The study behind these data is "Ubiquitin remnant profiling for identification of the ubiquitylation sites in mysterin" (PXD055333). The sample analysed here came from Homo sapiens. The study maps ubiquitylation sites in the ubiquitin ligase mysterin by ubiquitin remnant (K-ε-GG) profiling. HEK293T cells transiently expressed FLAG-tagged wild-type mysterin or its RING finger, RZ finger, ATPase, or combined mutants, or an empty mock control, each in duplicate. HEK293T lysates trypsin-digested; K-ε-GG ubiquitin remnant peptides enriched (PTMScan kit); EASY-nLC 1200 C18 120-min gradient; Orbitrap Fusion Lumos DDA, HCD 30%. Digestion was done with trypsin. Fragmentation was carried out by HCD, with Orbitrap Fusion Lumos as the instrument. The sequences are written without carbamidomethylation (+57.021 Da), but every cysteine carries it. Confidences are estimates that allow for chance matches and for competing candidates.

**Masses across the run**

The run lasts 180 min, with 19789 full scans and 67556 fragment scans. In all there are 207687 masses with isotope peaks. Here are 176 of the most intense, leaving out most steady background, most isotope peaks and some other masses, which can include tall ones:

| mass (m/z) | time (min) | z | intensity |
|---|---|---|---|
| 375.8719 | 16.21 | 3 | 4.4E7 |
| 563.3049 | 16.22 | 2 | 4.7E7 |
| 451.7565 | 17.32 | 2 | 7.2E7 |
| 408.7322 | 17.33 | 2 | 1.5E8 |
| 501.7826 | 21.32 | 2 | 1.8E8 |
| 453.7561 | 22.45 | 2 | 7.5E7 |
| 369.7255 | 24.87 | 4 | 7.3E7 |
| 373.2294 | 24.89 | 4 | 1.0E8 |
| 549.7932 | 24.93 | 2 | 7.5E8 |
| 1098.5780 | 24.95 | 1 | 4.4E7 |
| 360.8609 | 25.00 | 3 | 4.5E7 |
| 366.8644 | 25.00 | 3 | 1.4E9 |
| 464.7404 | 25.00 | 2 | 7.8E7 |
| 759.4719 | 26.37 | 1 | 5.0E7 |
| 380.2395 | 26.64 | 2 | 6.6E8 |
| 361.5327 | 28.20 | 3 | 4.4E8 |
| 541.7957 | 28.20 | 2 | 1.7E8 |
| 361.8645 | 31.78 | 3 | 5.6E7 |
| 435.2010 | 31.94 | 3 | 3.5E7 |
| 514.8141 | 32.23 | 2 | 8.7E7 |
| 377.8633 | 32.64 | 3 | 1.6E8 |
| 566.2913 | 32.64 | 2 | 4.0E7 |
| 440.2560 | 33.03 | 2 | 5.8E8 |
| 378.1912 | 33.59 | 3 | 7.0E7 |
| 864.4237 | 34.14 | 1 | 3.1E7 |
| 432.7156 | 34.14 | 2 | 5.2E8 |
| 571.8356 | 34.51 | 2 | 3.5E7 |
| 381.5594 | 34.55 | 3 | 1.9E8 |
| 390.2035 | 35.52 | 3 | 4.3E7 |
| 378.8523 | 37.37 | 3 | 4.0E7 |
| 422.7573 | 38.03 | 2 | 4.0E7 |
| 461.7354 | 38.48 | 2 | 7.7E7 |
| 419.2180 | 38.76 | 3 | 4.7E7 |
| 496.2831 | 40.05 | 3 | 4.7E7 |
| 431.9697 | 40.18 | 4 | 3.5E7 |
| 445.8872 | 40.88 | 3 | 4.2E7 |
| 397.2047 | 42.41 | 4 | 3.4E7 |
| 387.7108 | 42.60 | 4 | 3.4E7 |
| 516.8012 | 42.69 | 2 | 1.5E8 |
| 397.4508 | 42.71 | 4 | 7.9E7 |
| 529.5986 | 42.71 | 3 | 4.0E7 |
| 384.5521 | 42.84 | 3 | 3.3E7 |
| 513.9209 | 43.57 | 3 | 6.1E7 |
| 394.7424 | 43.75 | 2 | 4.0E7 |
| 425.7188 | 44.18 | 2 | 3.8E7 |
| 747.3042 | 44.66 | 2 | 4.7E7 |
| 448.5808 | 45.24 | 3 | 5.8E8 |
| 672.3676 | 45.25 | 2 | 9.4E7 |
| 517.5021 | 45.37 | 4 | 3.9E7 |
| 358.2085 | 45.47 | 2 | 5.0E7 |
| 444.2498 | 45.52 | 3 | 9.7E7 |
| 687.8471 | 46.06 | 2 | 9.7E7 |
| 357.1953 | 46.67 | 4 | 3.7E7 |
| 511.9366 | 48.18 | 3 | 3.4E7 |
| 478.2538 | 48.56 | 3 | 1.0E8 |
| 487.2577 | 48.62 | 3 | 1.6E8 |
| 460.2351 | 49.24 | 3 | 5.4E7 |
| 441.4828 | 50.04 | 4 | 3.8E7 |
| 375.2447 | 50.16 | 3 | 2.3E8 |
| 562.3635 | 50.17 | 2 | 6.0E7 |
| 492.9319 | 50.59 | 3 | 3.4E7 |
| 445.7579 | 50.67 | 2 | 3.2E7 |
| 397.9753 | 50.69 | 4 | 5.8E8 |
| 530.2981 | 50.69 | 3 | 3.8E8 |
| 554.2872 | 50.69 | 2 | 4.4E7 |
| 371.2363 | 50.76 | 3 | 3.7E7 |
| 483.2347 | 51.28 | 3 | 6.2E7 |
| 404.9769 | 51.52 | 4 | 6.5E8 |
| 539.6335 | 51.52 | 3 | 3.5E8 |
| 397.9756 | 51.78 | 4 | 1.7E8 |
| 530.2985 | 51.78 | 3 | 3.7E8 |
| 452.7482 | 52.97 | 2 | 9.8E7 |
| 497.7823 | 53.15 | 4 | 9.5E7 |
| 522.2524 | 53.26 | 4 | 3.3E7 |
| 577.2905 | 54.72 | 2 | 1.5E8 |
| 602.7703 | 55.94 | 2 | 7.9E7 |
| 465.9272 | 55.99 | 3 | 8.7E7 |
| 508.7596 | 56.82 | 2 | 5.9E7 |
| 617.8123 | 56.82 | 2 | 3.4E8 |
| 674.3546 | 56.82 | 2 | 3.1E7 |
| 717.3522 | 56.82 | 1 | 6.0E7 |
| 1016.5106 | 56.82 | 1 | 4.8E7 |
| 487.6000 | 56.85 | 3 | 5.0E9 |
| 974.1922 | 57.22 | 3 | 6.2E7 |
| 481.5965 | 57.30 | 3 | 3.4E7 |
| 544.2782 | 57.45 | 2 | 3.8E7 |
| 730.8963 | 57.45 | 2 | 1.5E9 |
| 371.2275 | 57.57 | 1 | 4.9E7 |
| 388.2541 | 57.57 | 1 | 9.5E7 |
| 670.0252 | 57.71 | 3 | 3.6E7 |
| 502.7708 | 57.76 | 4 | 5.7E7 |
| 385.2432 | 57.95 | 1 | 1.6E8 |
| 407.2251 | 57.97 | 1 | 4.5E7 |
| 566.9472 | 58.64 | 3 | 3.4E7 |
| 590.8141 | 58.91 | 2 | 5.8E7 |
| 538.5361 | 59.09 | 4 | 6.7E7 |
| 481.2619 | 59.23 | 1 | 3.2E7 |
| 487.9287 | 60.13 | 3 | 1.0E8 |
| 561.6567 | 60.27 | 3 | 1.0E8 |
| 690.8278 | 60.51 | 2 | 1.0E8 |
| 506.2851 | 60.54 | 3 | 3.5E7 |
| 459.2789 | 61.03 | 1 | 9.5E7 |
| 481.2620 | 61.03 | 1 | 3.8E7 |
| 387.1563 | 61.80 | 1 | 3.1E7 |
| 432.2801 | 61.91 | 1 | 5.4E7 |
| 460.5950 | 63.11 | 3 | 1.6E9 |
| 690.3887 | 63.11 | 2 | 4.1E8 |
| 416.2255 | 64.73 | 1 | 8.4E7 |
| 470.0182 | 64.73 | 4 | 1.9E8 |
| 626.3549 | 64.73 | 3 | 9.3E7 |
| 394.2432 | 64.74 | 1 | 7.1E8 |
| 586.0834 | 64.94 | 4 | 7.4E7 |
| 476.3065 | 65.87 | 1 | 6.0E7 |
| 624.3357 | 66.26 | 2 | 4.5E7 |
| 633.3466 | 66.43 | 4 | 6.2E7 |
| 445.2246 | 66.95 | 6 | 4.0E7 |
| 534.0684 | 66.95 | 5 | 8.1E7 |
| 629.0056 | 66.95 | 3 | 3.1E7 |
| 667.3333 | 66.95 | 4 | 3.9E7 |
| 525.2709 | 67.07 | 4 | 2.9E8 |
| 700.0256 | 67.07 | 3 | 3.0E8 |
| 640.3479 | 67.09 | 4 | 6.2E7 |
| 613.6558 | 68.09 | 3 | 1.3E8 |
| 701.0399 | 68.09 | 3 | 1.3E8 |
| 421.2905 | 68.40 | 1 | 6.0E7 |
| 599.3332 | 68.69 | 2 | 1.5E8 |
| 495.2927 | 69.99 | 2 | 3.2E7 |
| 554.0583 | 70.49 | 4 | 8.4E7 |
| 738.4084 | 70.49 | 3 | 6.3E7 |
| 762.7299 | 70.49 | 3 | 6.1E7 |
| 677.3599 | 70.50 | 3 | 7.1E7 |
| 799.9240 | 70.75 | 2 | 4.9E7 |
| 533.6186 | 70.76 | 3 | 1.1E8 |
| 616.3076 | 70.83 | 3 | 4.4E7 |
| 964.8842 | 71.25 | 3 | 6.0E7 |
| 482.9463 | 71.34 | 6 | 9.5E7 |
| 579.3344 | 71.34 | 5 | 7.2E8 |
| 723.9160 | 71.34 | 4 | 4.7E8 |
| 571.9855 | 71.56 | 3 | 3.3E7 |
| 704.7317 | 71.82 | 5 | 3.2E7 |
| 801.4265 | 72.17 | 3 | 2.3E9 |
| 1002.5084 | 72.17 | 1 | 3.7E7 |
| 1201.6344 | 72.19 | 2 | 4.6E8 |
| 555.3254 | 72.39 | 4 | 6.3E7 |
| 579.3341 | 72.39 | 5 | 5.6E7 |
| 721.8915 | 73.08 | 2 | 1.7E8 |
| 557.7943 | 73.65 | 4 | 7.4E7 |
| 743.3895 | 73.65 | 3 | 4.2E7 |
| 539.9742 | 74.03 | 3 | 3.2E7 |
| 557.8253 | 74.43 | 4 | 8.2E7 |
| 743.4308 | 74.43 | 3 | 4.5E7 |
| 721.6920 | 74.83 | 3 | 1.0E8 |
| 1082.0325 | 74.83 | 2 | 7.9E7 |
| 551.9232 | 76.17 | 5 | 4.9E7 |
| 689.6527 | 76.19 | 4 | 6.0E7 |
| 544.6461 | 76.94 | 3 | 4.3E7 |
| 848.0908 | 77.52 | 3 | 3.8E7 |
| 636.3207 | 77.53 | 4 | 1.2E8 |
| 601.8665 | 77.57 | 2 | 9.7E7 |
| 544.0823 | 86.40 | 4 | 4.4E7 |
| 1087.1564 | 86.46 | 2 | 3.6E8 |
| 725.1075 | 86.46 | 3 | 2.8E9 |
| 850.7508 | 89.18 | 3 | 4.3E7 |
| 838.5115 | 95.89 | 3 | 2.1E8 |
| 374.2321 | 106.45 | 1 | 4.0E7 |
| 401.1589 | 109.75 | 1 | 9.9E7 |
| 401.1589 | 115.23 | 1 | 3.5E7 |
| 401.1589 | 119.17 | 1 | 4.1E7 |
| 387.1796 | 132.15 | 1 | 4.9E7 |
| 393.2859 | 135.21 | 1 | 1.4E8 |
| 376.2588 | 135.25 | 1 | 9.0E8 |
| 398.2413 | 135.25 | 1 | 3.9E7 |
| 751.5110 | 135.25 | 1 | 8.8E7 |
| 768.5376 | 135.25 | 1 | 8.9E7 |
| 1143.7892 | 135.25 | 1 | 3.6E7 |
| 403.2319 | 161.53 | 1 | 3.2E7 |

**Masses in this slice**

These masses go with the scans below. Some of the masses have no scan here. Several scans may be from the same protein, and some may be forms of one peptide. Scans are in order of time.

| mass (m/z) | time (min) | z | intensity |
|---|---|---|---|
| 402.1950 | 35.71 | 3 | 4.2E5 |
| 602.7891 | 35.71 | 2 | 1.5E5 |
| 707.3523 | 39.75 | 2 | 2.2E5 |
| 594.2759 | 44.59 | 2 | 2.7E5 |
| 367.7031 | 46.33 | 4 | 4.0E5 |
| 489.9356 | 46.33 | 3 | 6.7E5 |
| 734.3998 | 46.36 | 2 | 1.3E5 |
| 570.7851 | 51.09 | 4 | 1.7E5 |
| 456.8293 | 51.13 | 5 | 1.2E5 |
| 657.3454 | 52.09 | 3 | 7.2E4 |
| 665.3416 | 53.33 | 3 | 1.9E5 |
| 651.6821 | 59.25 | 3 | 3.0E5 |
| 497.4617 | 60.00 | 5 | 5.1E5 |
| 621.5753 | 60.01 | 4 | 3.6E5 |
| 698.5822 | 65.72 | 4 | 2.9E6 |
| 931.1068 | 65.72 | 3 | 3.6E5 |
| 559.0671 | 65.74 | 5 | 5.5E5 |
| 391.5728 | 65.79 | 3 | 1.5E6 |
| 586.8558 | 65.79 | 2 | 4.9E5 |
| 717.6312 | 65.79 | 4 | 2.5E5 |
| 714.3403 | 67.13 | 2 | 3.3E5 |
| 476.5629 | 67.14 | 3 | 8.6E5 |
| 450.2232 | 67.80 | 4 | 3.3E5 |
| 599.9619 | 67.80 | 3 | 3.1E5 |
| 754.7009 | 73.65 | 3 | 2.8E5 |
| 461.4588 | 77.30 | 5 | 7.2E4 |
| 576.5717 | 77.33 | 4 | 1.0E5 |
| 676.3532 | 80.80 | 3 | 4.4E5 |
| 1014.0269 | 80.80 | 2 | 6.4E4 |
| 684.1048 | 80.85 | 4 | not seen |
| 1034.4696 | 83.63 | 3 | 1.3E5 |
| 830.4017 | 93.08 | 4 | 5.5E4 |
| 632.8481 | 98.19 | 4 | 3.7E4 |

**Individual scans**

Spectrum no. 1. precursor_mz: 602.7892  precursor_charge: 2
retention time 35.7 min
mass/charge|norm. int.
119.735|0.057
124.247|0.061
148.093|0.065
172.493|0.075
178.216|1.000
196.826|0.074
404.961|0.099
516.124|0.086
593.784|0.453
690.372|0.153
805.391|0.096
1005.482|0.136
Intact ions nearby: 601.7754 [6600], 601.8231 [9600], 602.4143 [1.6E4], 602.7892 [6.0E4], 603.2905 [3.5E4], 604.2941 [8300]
Ion assignments: 593.784: parent-H2O++ | 690.372: y4 | 805.391: y5 | 1005.482: y7
Ranked matches:
1. QAAEDK[GG]SWR (confidence 0.90)
From: Serine/threonine-protein phosphatase 2A 65 kDa regulatory subunit A alpha isoform (PPP2R1A, P30153) (or a close relative)

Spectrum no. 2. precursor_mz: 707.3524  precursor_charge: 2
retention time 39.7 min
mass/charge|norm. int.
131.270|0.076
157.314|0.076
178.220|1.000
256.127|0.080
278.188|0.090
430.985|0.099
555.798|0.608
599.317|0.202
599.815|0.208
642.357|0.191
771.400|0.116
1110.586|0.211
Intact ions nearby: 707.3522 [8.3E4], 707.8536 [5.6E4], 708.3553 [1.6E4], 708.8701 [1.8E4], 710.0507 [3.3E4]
Ion assignments: 555.798: y8++ | 599.317: y9++ | 599.815: y9++ iso1 | 642.357: y5 | 771.400: y6 | 1110.586: y8
Ranked matches:
1. SESPK[GG]EPEQLR (confidence 0.90)
From: Heterogeneous nuclear ribonucleoprotein A1 (HNRNPA1, P09651) (or a close relative)

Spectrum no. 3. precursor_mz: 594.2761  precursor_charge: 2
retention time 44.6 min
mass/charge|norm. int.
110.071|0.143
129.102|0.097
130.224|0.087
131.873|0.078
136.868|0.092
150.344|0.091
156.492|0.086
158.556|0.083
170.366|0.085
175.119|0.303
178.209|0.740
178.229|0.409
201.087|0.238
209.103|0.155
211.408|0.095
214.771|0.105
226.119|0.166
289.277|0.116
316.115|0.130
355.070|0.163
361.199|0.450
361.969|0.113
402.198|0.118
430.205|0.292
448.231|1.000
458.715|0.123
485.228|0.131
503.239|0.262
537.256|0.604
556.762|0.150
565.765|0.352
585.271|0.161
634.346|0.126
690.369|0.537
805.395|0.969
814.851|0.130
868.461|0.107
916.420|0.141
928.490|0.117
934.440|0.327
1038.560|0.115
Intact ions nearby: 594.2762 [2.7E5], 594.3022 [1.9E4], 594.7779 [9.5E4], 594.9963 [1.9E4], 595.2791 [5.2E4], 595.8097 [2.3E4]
Ion assignments: 175.119: y1 | 201.087: internal AE | 226.119: a3 | 316.115: internal AED | 361.199: y2 | 448.231: y3 | 458.715: y6-H2O++ | 503.239: y7++ | 585.271: parent-H2O++ | 690.369: y4 | 805.395: y5 | 916.420: y6-H2O | 934.440: y6
Ranked matches:
1. [Gln->pyro-Glu]-QAAEDK[GG]SWR (confidence 0.99)
From: Serine/threonine-protein phosphatase 2A 65 kDa regulatory subunit A alpha isoform (PPP2R1A, P30153) (or a close relative)

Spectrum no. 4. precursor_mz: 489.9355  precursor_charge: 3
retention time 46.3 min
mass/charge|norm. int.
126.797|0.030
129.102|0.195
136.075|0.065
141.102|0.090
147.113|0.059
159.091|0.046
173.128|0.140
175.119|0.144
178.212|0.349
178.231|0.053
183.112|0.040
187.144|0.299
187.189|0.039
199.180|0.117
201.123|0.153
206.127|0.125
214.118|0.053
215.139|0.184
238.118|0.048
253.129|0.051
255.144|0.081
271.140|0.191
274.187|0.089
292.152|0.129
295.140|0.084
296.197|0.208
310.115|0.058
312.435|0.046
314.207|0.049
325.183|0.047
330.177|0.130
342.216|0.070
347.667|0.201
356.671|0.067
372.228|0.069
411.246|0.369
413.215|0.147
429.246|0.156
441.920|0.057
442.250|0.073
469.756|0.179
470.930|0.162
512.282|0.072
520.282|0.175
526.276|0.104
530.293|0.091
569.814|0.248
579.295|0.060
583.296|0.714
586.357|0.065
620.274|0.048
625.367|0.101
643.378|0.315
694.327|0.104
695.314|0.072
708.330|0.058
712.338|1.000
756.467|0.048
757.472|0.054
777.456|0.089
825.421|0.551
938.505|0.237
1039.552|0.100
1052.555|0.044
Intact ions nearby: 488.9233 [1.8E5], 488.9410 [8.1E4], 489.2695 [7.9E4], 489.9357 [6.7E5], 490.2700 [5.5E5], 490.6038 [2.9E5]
Ion assignments: 173.128: internal VT-CO | 175.119: y1 | 183.112: internal VT-H2O | 187.144: internal TL-CO | 201.123: internal VT | 206.127: y3++ | 215.139: internal TL | 274.187: y2 | 292.152: y5++ | 296.197: internal VTL-H2O | 310.115: internal GDH | 314.207: internal VTL | 330.177: b2 | 342.216: internal K[GG]V | 347.667: y6-H2O++ | 356.671: y6++ | 411.246: y3 | 413.215: y7++ | 429.246: b3 | 469.756: y8++ | 512.282: b4-H2O | 520.282: y9++ | 526.276: y4 | 530.293: b4 | 569.814: y10++ | 583.296: y5 | 625.367: b5-H2O | 643.378: b5 | 694.327: y6-H2O | 695.314: y6-NH3 | 712.338: y6 | 756.467: b6 | 825.421: y7 | 938.505: y8 | 1039.552: y9
Ranked matches:
1. SK[GG]VTLLEGDHVR (confidence 0.99)
From: Cold shock domain-containing protein E1 (CSDE1, O75534)

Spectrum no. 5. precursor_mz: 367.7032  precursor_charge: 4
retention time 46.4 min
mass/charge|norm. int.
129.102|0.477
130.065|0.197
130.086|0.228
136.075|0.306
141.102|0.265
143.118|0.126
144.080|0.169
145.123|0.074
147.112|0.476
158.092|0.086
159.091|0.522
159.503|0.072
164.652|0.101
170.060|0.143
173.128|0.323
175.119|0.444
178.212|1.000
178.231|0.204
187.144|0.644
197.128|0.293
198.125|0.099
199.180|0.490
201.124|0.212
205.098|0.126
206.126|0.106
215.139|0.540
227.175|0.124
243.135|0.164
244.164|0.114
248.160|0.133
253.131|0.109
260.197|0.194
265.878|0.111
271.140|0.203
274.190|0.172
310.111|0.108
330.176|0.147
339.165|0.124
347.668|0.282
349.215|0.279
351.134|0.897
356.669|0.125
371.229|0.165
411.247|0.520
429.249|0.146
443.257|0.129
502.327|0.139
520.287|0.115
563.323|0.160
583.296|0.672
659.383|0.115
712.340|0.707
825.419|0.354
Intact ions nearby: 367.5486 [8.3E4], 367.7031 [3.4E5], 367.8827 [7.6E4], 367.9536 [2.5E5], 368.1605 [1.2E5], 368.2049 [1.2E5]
Same neutral mass as scan 4, in a different charge state and at about the same time. Recurring here: scan 4's y2, y3, y3++, y5, y6, y6++, y7 and y9++.
Ion assignments: 158.092: y1-NH3 | 175.119: y1 | 206.126: y3++ | 274.190: y2 | 330.176: b2 | 347.668: y6-H2O++ | 356.669: y6++ | 411.247: y3 | 429.249: b3 | 443.257: b7++ | 520.287: y9++ | 583.296: y5 | 712.340: y6 | 825.419: y7
Ranked matches:
1. SK[GG]VTLLEGDHVR (confidence 0.99)
From: Cold shock domain-containing protein E1 (CSDE1, O75534)

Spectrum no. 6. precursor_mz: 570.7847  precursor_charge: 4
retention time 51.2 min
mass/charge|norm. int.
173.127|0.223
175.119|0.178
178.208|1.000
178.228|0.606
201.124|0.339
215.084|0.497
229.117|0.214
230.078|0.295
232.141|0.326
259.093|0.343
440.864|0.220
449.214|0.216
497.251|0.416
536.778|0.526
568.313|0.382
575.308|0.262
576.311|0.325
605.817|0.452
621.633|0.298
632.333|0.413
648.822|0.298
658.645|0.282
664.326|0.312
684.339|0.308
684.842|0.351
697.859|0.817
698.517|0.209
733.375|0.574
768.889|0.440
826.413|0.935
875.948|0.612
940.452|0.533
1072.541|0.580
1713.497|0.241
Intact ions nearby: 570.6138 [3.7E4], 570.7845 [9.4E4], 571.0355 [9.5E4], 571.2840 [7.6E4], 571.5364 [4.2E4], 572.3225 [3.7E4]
Ion assignments: 175.119: y1 | 232.141: y2 | 575.308: y9++ | 632.333: y10++ | 697.859: y11++ | 733.375: y12++ | 768.889: y13++ | 826.413: y14++ | 875.948: y15++ | 940.452: y16++
Ranked matches:
1. ATVEEVDAAMNARPHK[GG]VDGR (confidence 0.99)
From: Heterogeneous nuclear ribonucleoprotein A1 (HNRNPA1, P09651) (or a close relative)

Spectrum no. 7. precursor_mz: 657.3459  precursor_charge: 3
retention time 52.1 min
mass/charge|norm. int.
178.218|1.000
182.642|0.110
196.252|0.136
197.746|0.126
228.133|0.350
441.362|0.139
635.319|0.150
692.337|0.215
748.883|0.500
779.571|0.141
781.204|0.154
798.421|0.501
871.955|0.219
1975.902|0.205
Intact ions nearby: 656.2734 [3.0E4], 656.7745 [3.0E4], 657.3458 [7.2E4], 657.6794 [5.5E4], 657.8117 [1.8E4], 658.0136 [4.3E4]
Ion assignments: 228.133: b2 | 692.337: y12++ | 748.883: y13++ | 798.421: y8 | 871.955: y15++
Ranked matches:
1. INFVIDNNK[GG]HTGAVSAR (confidence 0.90)
From: Cold shock domain-containing protein E1 (CSDE1, O75534)

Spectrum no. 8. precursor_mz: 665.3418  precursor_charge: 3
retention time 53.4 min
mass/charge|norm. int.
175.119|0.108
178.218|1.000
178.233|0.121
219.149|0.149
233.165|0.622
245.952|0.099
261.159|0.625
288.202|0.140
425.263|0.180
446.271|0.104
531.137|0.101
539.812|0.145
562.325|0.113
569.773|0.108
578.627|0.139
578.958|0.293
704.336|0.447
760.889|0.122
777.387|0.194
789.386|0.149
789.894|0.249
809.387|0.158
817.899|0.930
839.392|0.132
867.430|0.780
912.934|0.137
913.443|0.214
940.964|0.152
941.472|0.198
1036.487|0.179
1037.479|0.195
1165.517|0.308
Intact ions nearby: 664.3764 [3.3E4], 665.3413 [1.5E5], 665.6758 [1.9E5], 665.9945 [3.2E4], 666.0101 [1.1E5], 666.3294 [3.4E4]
Ion assignments: 175.119: y1 | 233.165: a2 | 261.159: b2 | 288.202: y2 | 425.263: y3 | 562.325: y4 | 578.627: y14+++ | 704.336: y10++ | 789.386: y12++ | 789.894: y12++ iso1 | 809.387: y13-NH3++ | 817.899: y13++ | 867.430: y14++ | 940.964: y15++ | 941.472: y15++ iso1 | 1036.487: y8 | 1165.517: y9
Ranked matches:
1. IFVGGIK[GG]EDTEEHHLR (confidence 0.50)
2. LFVGGIK[GG]EDTEEHHLR (confidence 0.50)
From: Heterogeneous nuclear ribonucleoprotein A1 (HNRNPA1, P09651) (or a close relative)

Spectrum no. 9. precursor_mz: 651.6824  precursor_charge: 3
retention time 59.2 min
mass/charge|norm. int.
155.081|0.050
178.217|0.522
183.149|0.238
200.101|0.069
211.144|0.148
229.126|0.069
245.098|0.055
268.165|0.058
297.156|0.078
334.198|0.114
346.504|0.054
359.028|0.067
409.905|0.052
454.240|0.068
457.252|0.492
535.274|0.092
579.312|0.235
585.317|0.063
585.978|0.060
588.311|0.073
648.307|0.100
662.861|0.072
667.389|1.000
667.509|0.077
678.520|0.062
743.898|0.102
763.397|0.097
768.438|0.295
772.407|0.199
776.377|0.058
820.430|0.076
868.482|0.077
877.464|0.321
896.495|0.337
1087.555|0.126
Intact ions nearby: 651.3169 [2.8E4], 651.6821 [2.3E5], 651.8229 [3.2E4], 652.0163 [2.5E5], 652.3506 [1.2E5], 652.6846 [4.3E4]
Ion assignments: 183.149: internal PL-CO | 200.101: b3 | 211.144: internal PL | 229.126: y4++ | 268.165: internal PLG | 297.156: b4 | 334.198: y6++ | 457.252: y4 | 585.317: y17+++ | 662.861: y12-H2O++ | 667.389: y6 | 743.898: y14++ | 763.397: y15-H2O++ | 768.438: y7 | 772.407: y15++ | 820.430: y16-NH3++ | 877.464: y17++ | 896.495: y9
Ranked matches:
1. AGAPLGGSGFK[GG]GATPLPQGR (confidence 0.90)
From: Proline-rich transmembrane protein 4 (PRRT4, C9JH25)

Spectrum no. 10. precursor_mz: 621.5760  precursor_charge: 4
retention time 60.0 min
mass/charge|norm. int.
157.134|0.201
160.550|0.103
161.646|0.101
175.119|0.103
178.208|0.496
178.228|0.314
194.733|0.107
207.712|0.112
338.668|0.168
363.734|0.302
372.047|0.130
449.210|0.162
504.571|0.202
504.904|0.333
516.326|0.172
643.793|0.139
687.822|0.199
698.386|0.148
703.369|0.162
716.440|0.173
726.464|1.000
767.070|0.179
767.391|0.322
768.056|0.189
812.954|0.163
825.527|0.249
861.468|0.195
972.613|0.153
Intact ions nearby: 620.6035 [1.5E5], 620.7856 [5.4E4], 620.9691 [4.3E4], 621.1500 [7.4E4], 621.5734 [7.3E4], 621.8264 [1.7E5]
Ion assignments: 157.134: a2 | 175.119: y1 | 363.734: y5++ | 504.571: b14+++ | 504.904: b14+++ iso1 | 516.326: y3 | 687.822: b13++ | 726.464: y5 | 767.070: y19+++ | 812.954: y13++ | 825.527: y6 | 861.468: y14++ | 972.613: y7
Ranked matches:
1. AISHEHSPSDLEAHFVPLVK[GG]R (confidence 0.90)
From: Serine/threonine-protein phosphatase 2A 65 kDa regulatory subunit A alpha isoform (PPP2R1A, P30153)

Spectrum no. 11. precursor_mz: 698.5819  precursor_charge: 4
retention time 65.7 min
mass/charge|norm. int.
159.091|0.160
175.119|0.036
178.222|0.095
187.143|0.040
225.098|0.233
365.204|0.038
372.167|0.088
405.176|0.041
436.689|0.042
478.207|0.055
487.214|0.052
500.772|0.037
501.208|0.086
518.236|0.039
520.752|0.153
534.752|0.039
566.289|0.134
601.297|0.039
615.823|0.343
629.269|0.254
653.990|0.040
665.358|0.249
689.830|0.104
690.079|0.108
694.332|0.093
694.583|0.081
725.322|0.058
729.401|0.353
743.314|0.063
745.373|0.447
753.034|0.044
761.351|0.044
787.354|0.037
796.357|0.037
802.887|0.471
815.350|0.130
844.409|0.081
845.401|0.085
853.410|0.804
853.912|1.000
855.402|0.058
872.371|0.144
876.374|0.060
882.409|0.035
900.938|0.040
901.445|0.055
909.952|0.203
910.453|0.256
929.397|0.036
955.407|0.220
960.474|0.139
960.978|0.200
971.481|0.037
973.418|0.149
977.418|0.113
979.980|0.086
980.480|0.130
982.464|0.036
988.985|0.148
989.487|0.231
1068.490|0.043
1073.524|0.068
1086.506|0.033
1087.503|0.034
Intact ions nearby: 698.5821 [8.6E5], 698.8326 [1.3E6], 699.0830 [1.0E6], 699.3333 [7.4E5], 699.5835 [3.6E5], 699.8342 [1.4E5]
Ion assignments: 159.091: imm(W) | 175.119: y1 | 225.098: b2 | 365.204: y5++ | 372.167: b3 | 405.176: internal FEQ | 436.689: b7++ | 478.207: b8-H2O++ | 487.214: b8++ | 500.772: y7++ | 501.208: b4 | 534.752: b9-H2O++ | 566.289: y8++ | 615.823: y9++ | 629.269: b5 | 665.358: y10++ | 694.332: parent-NH3++++ | 694.583: parent-NH3++++ iso1 | 729.401: y5 | 745.373: y11++ | 787.354: a6 | 802.887: y12++ | 815.350: b6 | 844.409: y13-H2O++ | 853.410: y13++ | 853.912: y13++ iso1 | 872.371: b7 | 901.445: y14-NH3++ | 909.952: y14++ | 910.453: y14++ iso1 | 955.407: b8-H2O | 960.474: y15++ | 960.978: y15++ iso1 | 973.418: b8 | 979.980: y16-H2O++ | 980.480: y16-NH3++ | 988.985: y16++ | 989.487: y16++ iso1 | 1068.490: b9-H2O | 1086.506: b9 | 1087.503: b9 iso1
Ranked matches:
1. SHFEQWGTLTDCVVMRDPNTK[GG]R (confidence 0.99)
From: Heterogeneous nuclear ribonucleoprotein A1 (HNRNPA1, P09651) (or a close relative)

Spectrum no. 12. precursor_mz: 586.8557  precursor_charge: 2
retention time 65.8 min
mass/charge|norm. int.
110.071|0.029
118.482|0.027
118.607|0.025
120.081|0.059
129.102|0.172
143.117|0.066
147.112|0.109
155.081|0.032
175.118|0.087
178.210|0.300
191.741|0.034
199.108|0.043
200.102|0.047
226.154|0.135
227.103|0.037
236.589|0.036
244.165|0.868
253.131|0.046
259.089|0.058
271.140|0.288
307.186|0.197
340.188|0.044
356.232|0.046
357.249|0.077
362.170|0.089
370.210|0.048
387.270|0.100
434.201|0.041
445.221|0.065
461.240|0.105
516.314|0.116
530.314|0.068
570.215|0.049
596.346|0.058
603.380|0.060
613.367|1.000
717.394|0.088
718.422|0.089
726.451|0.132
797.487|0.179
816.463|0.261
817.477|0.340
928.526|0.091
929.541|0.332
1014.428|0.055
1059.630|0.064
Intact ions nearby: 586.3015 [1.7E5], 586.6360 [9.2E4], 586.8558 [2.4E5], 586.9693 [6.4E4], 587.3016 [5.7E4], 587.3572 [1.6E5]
Ion assignments: 120.081: imm(F) | 129.102: y1-H2O | 147.112: y1 | 226.154: y2-H2O | 244.165: y2 | 356.232: b2 | 357.249: y3 | 362.170: internal VDF | 461.240: internal VDFV | 530.314: y8++ | 603.380: y5 | 717.394: b5 | 718.422: y6 | 816.463: b6 | 817.477: y7 | 929.541: b7 | 1059.630: y8
Ranked matches:
1. IK[GG]VDFVIPK (confidence 0.99)
From: Cold shock domain-containing protein E1 (CSDE1, O75534)

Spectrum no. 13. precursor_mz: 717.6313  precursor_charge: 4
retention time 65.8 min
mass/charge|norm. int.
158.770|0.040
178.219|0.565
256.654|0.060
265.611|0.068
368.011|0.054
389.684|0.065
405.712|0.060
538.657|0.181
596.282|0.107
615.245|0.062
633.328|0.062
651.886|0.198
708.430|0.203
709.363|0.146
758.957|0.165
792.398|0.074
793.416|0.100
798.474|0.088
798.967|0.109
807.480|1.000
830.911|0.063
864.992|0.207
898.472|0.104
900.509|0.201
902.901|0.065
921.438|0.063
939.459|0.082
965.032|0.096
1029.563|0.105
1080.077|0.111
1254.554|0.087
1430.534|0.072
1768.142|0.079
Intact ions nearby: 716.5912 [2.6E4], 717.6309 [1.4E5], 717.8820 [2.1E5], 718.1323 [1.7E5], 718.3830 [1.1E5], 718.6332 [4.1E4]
Ion assignments: 405.712: b8++ | 538.657: y13+++ | 596.282: b6 | 651.886: y10++ | 708.430: y11++ | 709.363: b7 | 758.957: y12++ | 792.398: b8-H2O | 798.474: y13-H2O++ | 798.967: y13-NH3++ | 807.480: y13++ | 864.992: y14++ | 898.472: b24+++ | 900.509: y15++ | 921.438: b9-H2O | 939.459: b9 | 965.032: y16++ | 1029.563: y17++ | 1080.077: y18++ | 1254.554: b12
Ranked matches:
1. THSVNGITEEADPTIYSGK[GG]VIRPLR (confidence 0.90)
From: Cold shock domain-containing protein E1 (CSDE1, O75534)

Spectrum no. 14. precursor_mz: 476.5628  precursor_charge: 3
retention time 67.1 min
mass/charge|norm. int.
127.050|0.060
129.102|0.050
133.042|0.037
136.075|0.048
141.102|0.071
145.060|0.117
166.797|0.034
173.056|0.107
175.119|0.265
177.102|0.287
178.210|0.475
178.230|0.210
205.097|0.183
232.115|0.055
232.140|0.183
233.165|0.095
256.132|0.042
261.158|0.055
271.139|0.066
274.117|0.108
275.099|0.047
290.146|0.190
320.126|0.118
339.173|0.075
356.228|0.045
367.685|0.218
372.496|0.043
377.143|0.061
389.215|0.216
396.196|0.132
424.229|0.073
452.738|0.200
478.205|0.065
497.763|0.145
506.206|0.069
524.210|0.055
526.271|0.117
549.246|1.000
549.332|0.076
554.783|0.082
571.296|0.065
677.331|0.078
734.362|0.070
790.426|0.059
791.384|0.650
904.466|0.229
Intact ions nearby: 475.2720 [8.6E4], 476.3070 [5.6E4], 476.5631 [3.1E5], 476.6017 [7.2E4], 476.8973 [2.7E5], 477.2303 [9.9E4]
Ion assignments: 133.042: imm(C(cam)) | 145.060: a2 | 173.056: b2 | 175.119: y1 | 177.102: internal GF-CO | 205.097: internal GF | 233.165: internal FI-CO | 261.158: internal FI | 290.146: y2 | 320.126: b3 | 356.228: internal IK[GG] | 377.143: b4 | 389.215: y3 | 396.196: y5++ | 452.738: y6++ | 506.206: b5-H2O | 524.210: b5 | 526.271: y7++ | 549.246: y4 | 554.783: y8++ | 791.384: y5 | 904.466: y6
Ranked matches:
1. DGFGFIK[GG]CVDR (confidence 0.99)
From: Cold shock domain-containing protein E1 (CSDE1, O75534)

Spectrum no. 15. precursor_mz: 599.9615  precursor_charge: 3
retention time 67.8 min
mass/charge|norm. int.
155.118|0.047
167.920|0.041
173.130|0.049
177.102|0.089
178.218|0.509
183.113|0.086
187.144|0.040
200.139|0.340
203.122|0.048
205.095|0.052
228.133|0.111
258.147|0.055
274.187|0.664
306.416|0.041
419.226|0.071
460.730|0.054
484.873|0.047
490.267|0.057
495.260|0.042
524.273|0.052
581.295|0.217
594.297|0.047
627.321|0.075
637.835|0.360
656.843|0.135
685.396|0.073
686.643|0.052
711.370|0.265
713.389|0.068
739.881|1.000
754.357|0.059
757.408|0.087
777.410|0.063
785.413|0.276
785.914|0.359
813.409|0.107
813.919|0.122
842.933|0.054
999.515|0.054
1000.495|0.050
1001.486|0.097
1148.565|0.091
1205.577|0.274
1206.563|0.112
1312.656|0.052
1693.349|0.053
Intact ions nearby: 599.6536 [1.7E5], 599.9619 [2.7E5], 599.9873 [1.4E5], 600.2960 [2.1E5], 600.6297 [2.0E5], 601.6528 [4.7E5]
Compared with scan 14, the neutral mass is about 370.20 Da heavier. Shifted by that mass, divided by the ion's charge: scan 14's y5++ to 581.295 (y8++ here), y6++ to 637.835 (y9++ here), y7++ to 711.370 (y10++ here), y8++ to 739.881 (y11++ here).
Ion assignments: 274.187: y2 | 581.295: y8++ | 637.835: y9++ | 711.370: y10++ | 739.881: y11++ | 813.409: y12++
Ranked matches:
1. DGFGFIK[GG]CVDRDVR (confidence 0.90)
From: Cold shock domain-containing protein E1 (CSDE1, O75534)

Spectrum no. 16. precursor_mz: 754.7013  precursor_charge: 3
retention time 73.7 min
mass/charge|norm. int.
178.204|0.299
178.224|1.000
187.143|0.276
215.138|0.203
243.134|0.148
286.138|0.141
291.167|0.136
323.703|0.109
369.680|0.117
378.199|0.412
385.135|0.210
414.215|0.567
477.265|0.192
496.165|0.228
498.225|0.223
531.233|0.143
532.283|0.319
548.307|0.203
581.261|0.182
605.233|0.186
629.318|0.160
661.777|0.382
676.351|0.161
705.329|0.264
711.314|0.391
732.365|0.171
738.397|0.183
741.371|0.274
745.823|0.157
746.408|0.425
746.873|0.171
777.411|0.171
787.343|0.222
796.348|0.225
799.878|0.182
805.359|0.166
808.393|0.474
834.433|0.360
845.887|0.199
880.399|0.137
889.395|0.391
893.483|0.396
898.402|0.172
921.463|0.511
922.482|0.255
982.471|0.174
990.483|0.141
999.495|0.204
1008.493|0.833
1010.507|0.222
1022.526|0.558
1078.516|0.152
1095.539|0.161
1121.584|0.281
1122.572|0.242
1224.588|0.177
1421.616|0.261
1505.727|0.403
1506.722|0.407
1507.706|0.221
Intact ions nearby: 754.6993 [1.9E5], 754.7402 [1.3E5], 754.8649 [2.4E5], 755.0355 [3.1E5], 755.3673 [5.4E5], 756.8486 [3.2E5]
Ion assignments: 286.138: b3 | 385.135: internal PGDD | 498.225: b5-H2O | 532.283: y3 | 629.318: b6 | 746.408: y5 | 808.393: y13-H2O++ | 893.483: y6 | 1022.526: y7 | 1121.584: y8 | 1505.727: y12 | 1506.722: y12 iso1
Ranked matches:
1. GDLETLQPGDDVEFTIK[GG]DR (confidence 0.90)
From: Cold shock domain-containing protein E1 (CSDE1, O75534)

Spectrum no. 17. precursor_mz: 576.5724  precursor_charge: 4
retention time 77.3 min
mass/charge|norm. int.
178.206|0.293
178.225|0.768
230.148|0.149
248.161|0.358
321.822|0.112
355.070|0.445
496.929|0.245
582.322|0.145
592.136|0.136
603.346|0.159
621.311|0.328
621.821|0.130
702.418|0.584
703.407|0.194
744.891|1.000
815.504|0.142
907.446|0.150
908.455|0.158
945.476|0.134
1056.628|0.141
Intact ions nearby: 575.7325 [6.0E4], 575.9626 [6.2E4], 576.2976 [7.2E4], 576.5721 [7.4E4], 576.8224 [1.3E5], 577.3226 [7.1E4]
Ion assignments: 230.148: y2-H2O | 248.161: y2 | 496.929: y12+++ | 582.322: internal IPK[GG]E | 603.346: b5 | 702.418: b6 | 744.891: y12++ | 815.504: b7 | 907.446: y8 | 908.455: y8 iso1
Ranked matches:
1. IKVDFVIPK[GG]ELPFGDKDTK (confidence 0.85)
2. none of these (confidence 0.15)
From: Cold shock domain-containing protein E1 (CSDE1, O75534)

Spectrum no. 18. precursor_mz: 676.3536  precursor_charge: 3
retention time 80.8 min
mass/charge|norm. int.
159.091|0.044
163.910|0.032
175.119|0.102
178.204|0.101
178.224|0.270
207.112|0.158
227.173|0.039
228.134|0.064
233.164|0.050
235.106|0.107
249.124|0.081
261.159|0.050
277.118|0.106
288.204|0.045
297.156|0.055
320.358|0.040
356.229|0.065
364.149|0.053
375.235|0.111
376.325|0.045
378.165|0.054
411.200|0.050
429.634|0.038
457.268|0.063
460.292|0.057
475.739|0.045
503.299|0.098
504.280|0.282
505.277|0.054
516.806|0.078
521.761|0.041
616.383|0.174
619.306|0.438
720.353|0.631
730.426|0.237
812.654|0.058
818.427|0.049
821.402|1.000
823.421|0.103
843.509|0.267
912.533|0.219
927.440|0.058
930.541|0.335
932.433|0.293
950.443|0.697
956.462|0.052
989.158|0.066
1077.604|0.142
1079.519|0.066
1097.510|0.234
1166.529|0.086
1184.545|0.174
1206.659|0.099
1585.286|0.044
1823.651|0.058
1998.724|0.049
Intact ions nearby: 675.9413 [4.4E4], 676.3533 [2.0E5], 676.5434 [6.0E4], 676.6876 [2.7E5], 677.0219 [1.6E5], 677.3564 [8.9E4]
Ion assignments: 175.119: y1 | 207.112: internal SF-CO | 228.134: internal IGG | 233.164: internal LF-CO | 235.106: internal SF | 249.124: internal FE-CO | 261.159: internal LF | 277.118: internal FE | 288.204: y2 | 356.229: b2 | 364.149: internal SFE | 375.235: y3 | 378.165: internal FET | 411.200: y7++ | 503.299: b3 | 504.280: y4 | 616.383: b4 | 619.306: y5 | 720.353: y6 | 730.426: b6 | 821.402: y7 | 843.509: b7 | 912.533: b8-H2O | 930.541: b8 | 932.433: y8-H2O | 950.443: y8 | 1077.604: b9 | 1097.510: y9 | 1166.529: y10-H2O | 1184.545: y10 | 1206.659: b10
Ranked matches:
1. K[GG]LFIGGLSFETTDESLR (confidence 0.99)
From: Heterogeneous nuclear ribonucleoprotein A1 (HNRNPA1, P09651) (or a close relative)

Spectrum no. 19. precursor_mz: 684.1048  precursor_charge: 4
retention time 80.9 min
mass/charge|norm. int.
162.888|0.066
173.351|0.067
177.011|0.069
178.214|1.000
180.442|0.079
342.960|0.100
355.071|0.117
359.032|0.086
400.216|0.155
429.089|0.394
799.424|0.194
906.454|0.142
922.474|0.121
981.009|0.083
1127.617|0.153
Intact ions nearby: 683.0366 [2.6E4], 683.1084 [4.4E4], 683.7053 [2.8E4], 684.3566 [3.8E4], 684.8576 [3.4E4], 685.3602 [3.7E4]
Ion assignments: 400.216: y6++ | 799.424: y6 | 906.454: y15++ | 922.474: b8
Ranked matches:
1. EWAHATIIPK[GG]VLAMSGDPNYLHR (confidence 0.60)
2. none of these (confidence 0.40)
From: Serine/threonine-protein phosphatase 2A 65 kDa regulatory subunit A alpha isoform (PPP2R1A, P30153), if the peptide is right

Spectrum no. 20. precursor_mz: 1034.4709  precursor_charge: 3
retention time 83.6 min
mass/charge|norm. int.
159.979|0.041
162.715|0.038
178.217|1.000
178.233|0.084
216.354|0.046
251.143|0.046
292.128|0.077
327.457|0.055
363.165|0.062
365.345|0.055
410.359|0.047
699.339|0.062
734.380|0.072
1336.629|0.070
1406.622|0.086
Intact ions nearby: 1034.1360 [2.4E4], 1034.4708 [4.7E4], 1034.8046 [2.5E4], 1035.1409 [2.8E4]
Ion assignments: 292.128: b2 | 363.165: b3 | 734.380: y4 | 1336.629: y10 | 1406.622: y11-NH3
Ranked matches:
1. YQAEINDLENLGEMGSGTCGQVWK[GG]MR with an M+1 precursor (confidence 0.60)
2. none of these (confidence 0.40)
From: Dual specificity mitogen-activated protein kinase kinase 7 (MAP2K7, O14733), if the peptide is right

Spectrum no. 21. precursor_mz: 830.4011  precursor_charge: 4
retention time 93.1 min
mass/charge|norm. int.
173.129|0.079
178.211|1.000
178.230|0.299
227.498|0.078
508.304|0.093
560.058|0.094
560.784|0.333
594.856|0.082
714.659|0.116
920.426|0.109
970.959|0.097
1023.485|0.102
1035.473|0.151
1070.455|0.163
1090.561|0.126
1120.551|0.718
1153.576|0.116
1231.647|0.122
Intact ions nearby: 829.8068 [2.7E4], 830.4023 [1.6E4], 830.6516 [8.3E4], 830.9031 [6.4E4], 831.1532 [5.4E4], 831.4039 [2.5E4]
Ion assignments: 508.304: y4 | 560.784: y10++ | 920.426: b14-NH3++ | 1023.485: y9 | 1035.473: b8-H2O | 1120.551: y10
Ranked matches:
1. EIFFHYSEFK[GG]GDLETLQPGDDVEFTIK (confidence 0.60)
2. none of these (confidence 0.40)
From: Cold shock domain-containing protein E1 (CSDE1, O75534), if the peptide is right

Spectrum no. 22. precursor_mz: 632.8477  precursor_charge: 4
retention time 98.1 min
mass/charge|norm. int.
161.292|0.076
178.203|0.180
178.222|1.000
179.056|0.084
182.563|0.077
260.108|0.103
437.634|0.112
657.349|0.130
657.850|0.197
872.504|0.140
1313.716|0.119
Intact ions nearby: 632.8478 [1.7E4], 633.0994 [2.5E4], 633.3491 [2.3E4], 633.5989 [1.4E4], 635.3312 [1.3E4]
Ion assignments: 260.108: b2 | 657.349: y11++ | 657.850: y11++ iso1 | 872.504: y7 | 1313.716: y11
Ranked matches:
1. MQLSK[GG]LVTSLPSWALLTNHFK (confidence 0.60)
2. none of these (confidence 0.40)
From: Sal-like protein 2 (SALL2, Q9Y467), if the peptide is right

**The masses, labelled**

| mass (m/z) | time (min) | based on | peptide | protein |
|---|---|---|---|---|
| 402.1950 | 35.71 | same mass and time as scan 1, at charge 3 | QAAEDK[GG]SWR | PPP2R1A (or a close relative) |
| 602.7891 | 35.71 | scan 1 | QAAEDK[GG]SWR | PPP2R1A (or a close relative) |
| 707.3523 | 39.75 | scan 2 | SESPK[GG]EPEQLR | HNRNPA1 (or a close relative) |
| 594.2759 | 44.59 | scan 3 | [Gln->pyro-Glu]-QAAEDK[GG]SWR | PPP2R1A (or a close relative) |
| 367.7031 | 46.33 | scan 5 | SK[GG]VTLLEGDHVR | CSDE1 |
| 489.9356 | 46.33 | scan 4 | SK[GG]VTLLEGDHVR | CSDE1 |
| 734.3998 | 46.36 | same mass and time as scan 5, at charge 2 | SK[GG]VTLLEGDHVR | CSDE1 |
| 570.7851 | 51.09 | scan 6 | ATVEEVDAAMNARPHK[GG]VDGR | HNRNPA1 (or a close relative) |
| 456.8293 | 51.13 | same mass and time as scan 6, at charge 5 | ATVEEVDAAMNARPHK[GG]VDGR | HNRNPA1 (or a close relative) |
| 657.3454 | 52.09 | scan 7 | INFVIDNNK[GG]HTGAVSAR | CSDE1 |
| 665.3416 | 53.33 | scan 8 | IFVGGIK[GG]EDTEEHHLR (I or L uncertain) | HNRNPA1 (or a close relative) |
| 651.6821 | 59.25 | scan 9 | AGAPLGGSGFK[GG]GATPLPQGR | PRRT4 |
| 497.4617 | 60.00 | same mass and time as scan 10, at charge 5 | AISHEHSPSDLEAHFVPLVK[GG]R | PPP2R1A |
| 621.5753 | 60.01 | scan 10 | AISHEHSPSDLEAHFVPLVK[GG]R | PPP2R1A |
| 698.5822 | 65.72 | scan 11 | SHFEQWGTLTDCVVMRDPNTK[GG]R | HNRNPA1 (or a close relative) |
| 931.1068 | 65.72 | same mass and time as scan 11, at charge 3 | SHFEQWGTLTDCVVMRDPNTK[GG]R | HNRNPA1 (or a close relative) |
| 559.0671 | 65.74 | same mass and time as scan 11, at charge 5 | SHFEQWGTLTDCVVMRDPNTK[GG]R | HNRNPA1 (or a close relative) |
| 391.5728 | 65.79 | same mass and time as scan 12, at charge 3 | IK[GG]VDFVIPK | CSDE1 |
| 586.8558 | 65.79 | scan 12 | IK[GG]VDFVIPK | CSDE1 |
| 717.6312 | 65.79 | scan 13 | THSVNGITEEADPTIYSGK[GG]VIRPLR | CSDE1 |
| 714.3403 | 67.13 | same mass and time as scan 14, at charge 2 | DGFGFIK[GG]CVDR | CSDE1 |
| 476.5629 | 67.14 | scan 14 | DGFGFIK[GG]CVDR | CSDE1 |
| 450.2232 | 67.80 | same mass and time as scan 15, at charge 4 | DGFGFIK[GG]CVDRDVR | CSDE1 |
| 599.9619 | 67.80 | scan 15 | DGFGFIK[GG]CVDRDVR | CSDE1 |
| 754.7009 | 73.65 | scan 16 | GDLETLQPGDDVEFTIK[GG]DR | CSDE1 |
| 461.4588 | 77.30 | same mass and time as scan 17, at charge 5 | IKVDFVIPK[GG]ELPFGDKDTK | CSDE1 |
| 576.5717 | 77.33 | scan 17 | IKVDFVIPK[GG]ELPFGDKDTK | CSDE1 |
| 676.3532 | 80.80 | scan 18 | K[GG]LFIGGLSFETTDESLR | HNRNPA1 (or a close relative) |
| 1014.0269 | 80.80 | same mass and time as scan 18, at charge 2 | K[GG]LFIGGLSFETTDESLR | HNRNPA1 (or a close relative) |
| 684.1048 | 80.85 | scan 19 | EWAHATIIPK[GG]VLAMSGDPNYLHR (uncertain) | PPP2R1A, if the peptide is right |
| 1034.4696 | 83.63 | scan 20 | YQAEINDLENLGEMGSGTCGQVWK[GG]MR with an M+1 precursor (uncertain) | MAP2K7, if the peptide is right |
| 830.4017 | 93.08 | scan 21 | EIFFHYSEFK[GG]GDLETLQPGDDVEFTIK (uncertain) | CSDE1, if the peptide is right |
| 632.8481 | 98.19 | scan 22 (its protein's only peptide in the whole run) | MQLSK[GG]LVTSLPSWALLTNHFK (uncertain) | SALL2, if the peptide is right (rests on one peptide) |

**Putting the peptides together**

- Scans 1, 3 and 10: 2 peptides of Serine/threonine-protein phosphatase 2A 65 kDa regulatory subunit A alpha isoform (PPP2R1A, P30153). These scans cover residues 114-134 and 250-258 of its 589 residues. 1 of the peptides could also come from a close relative. Scan 19 may belong here too.
- Scans 2, 6, 8, 11 and 18: 5 peptides of Heterogeneous nuclear ribonucleoprotein A1 (HNRNPA1, P09651). These scans cover residues 4-53, 63-82 and 107-122 of its 372 residues. Each could also come from a close relative.
- Scans 4, 5, 7, 12, 13, 14, 15, 16 and 17: 8 peptides of Cold shock domain-containing protein E1 (CSDE1, O75534). These scans cover residues 158-174, 218-236, 287-317, 358-371 and 582-606 of its 798 residues. Scan 21 may belong here too.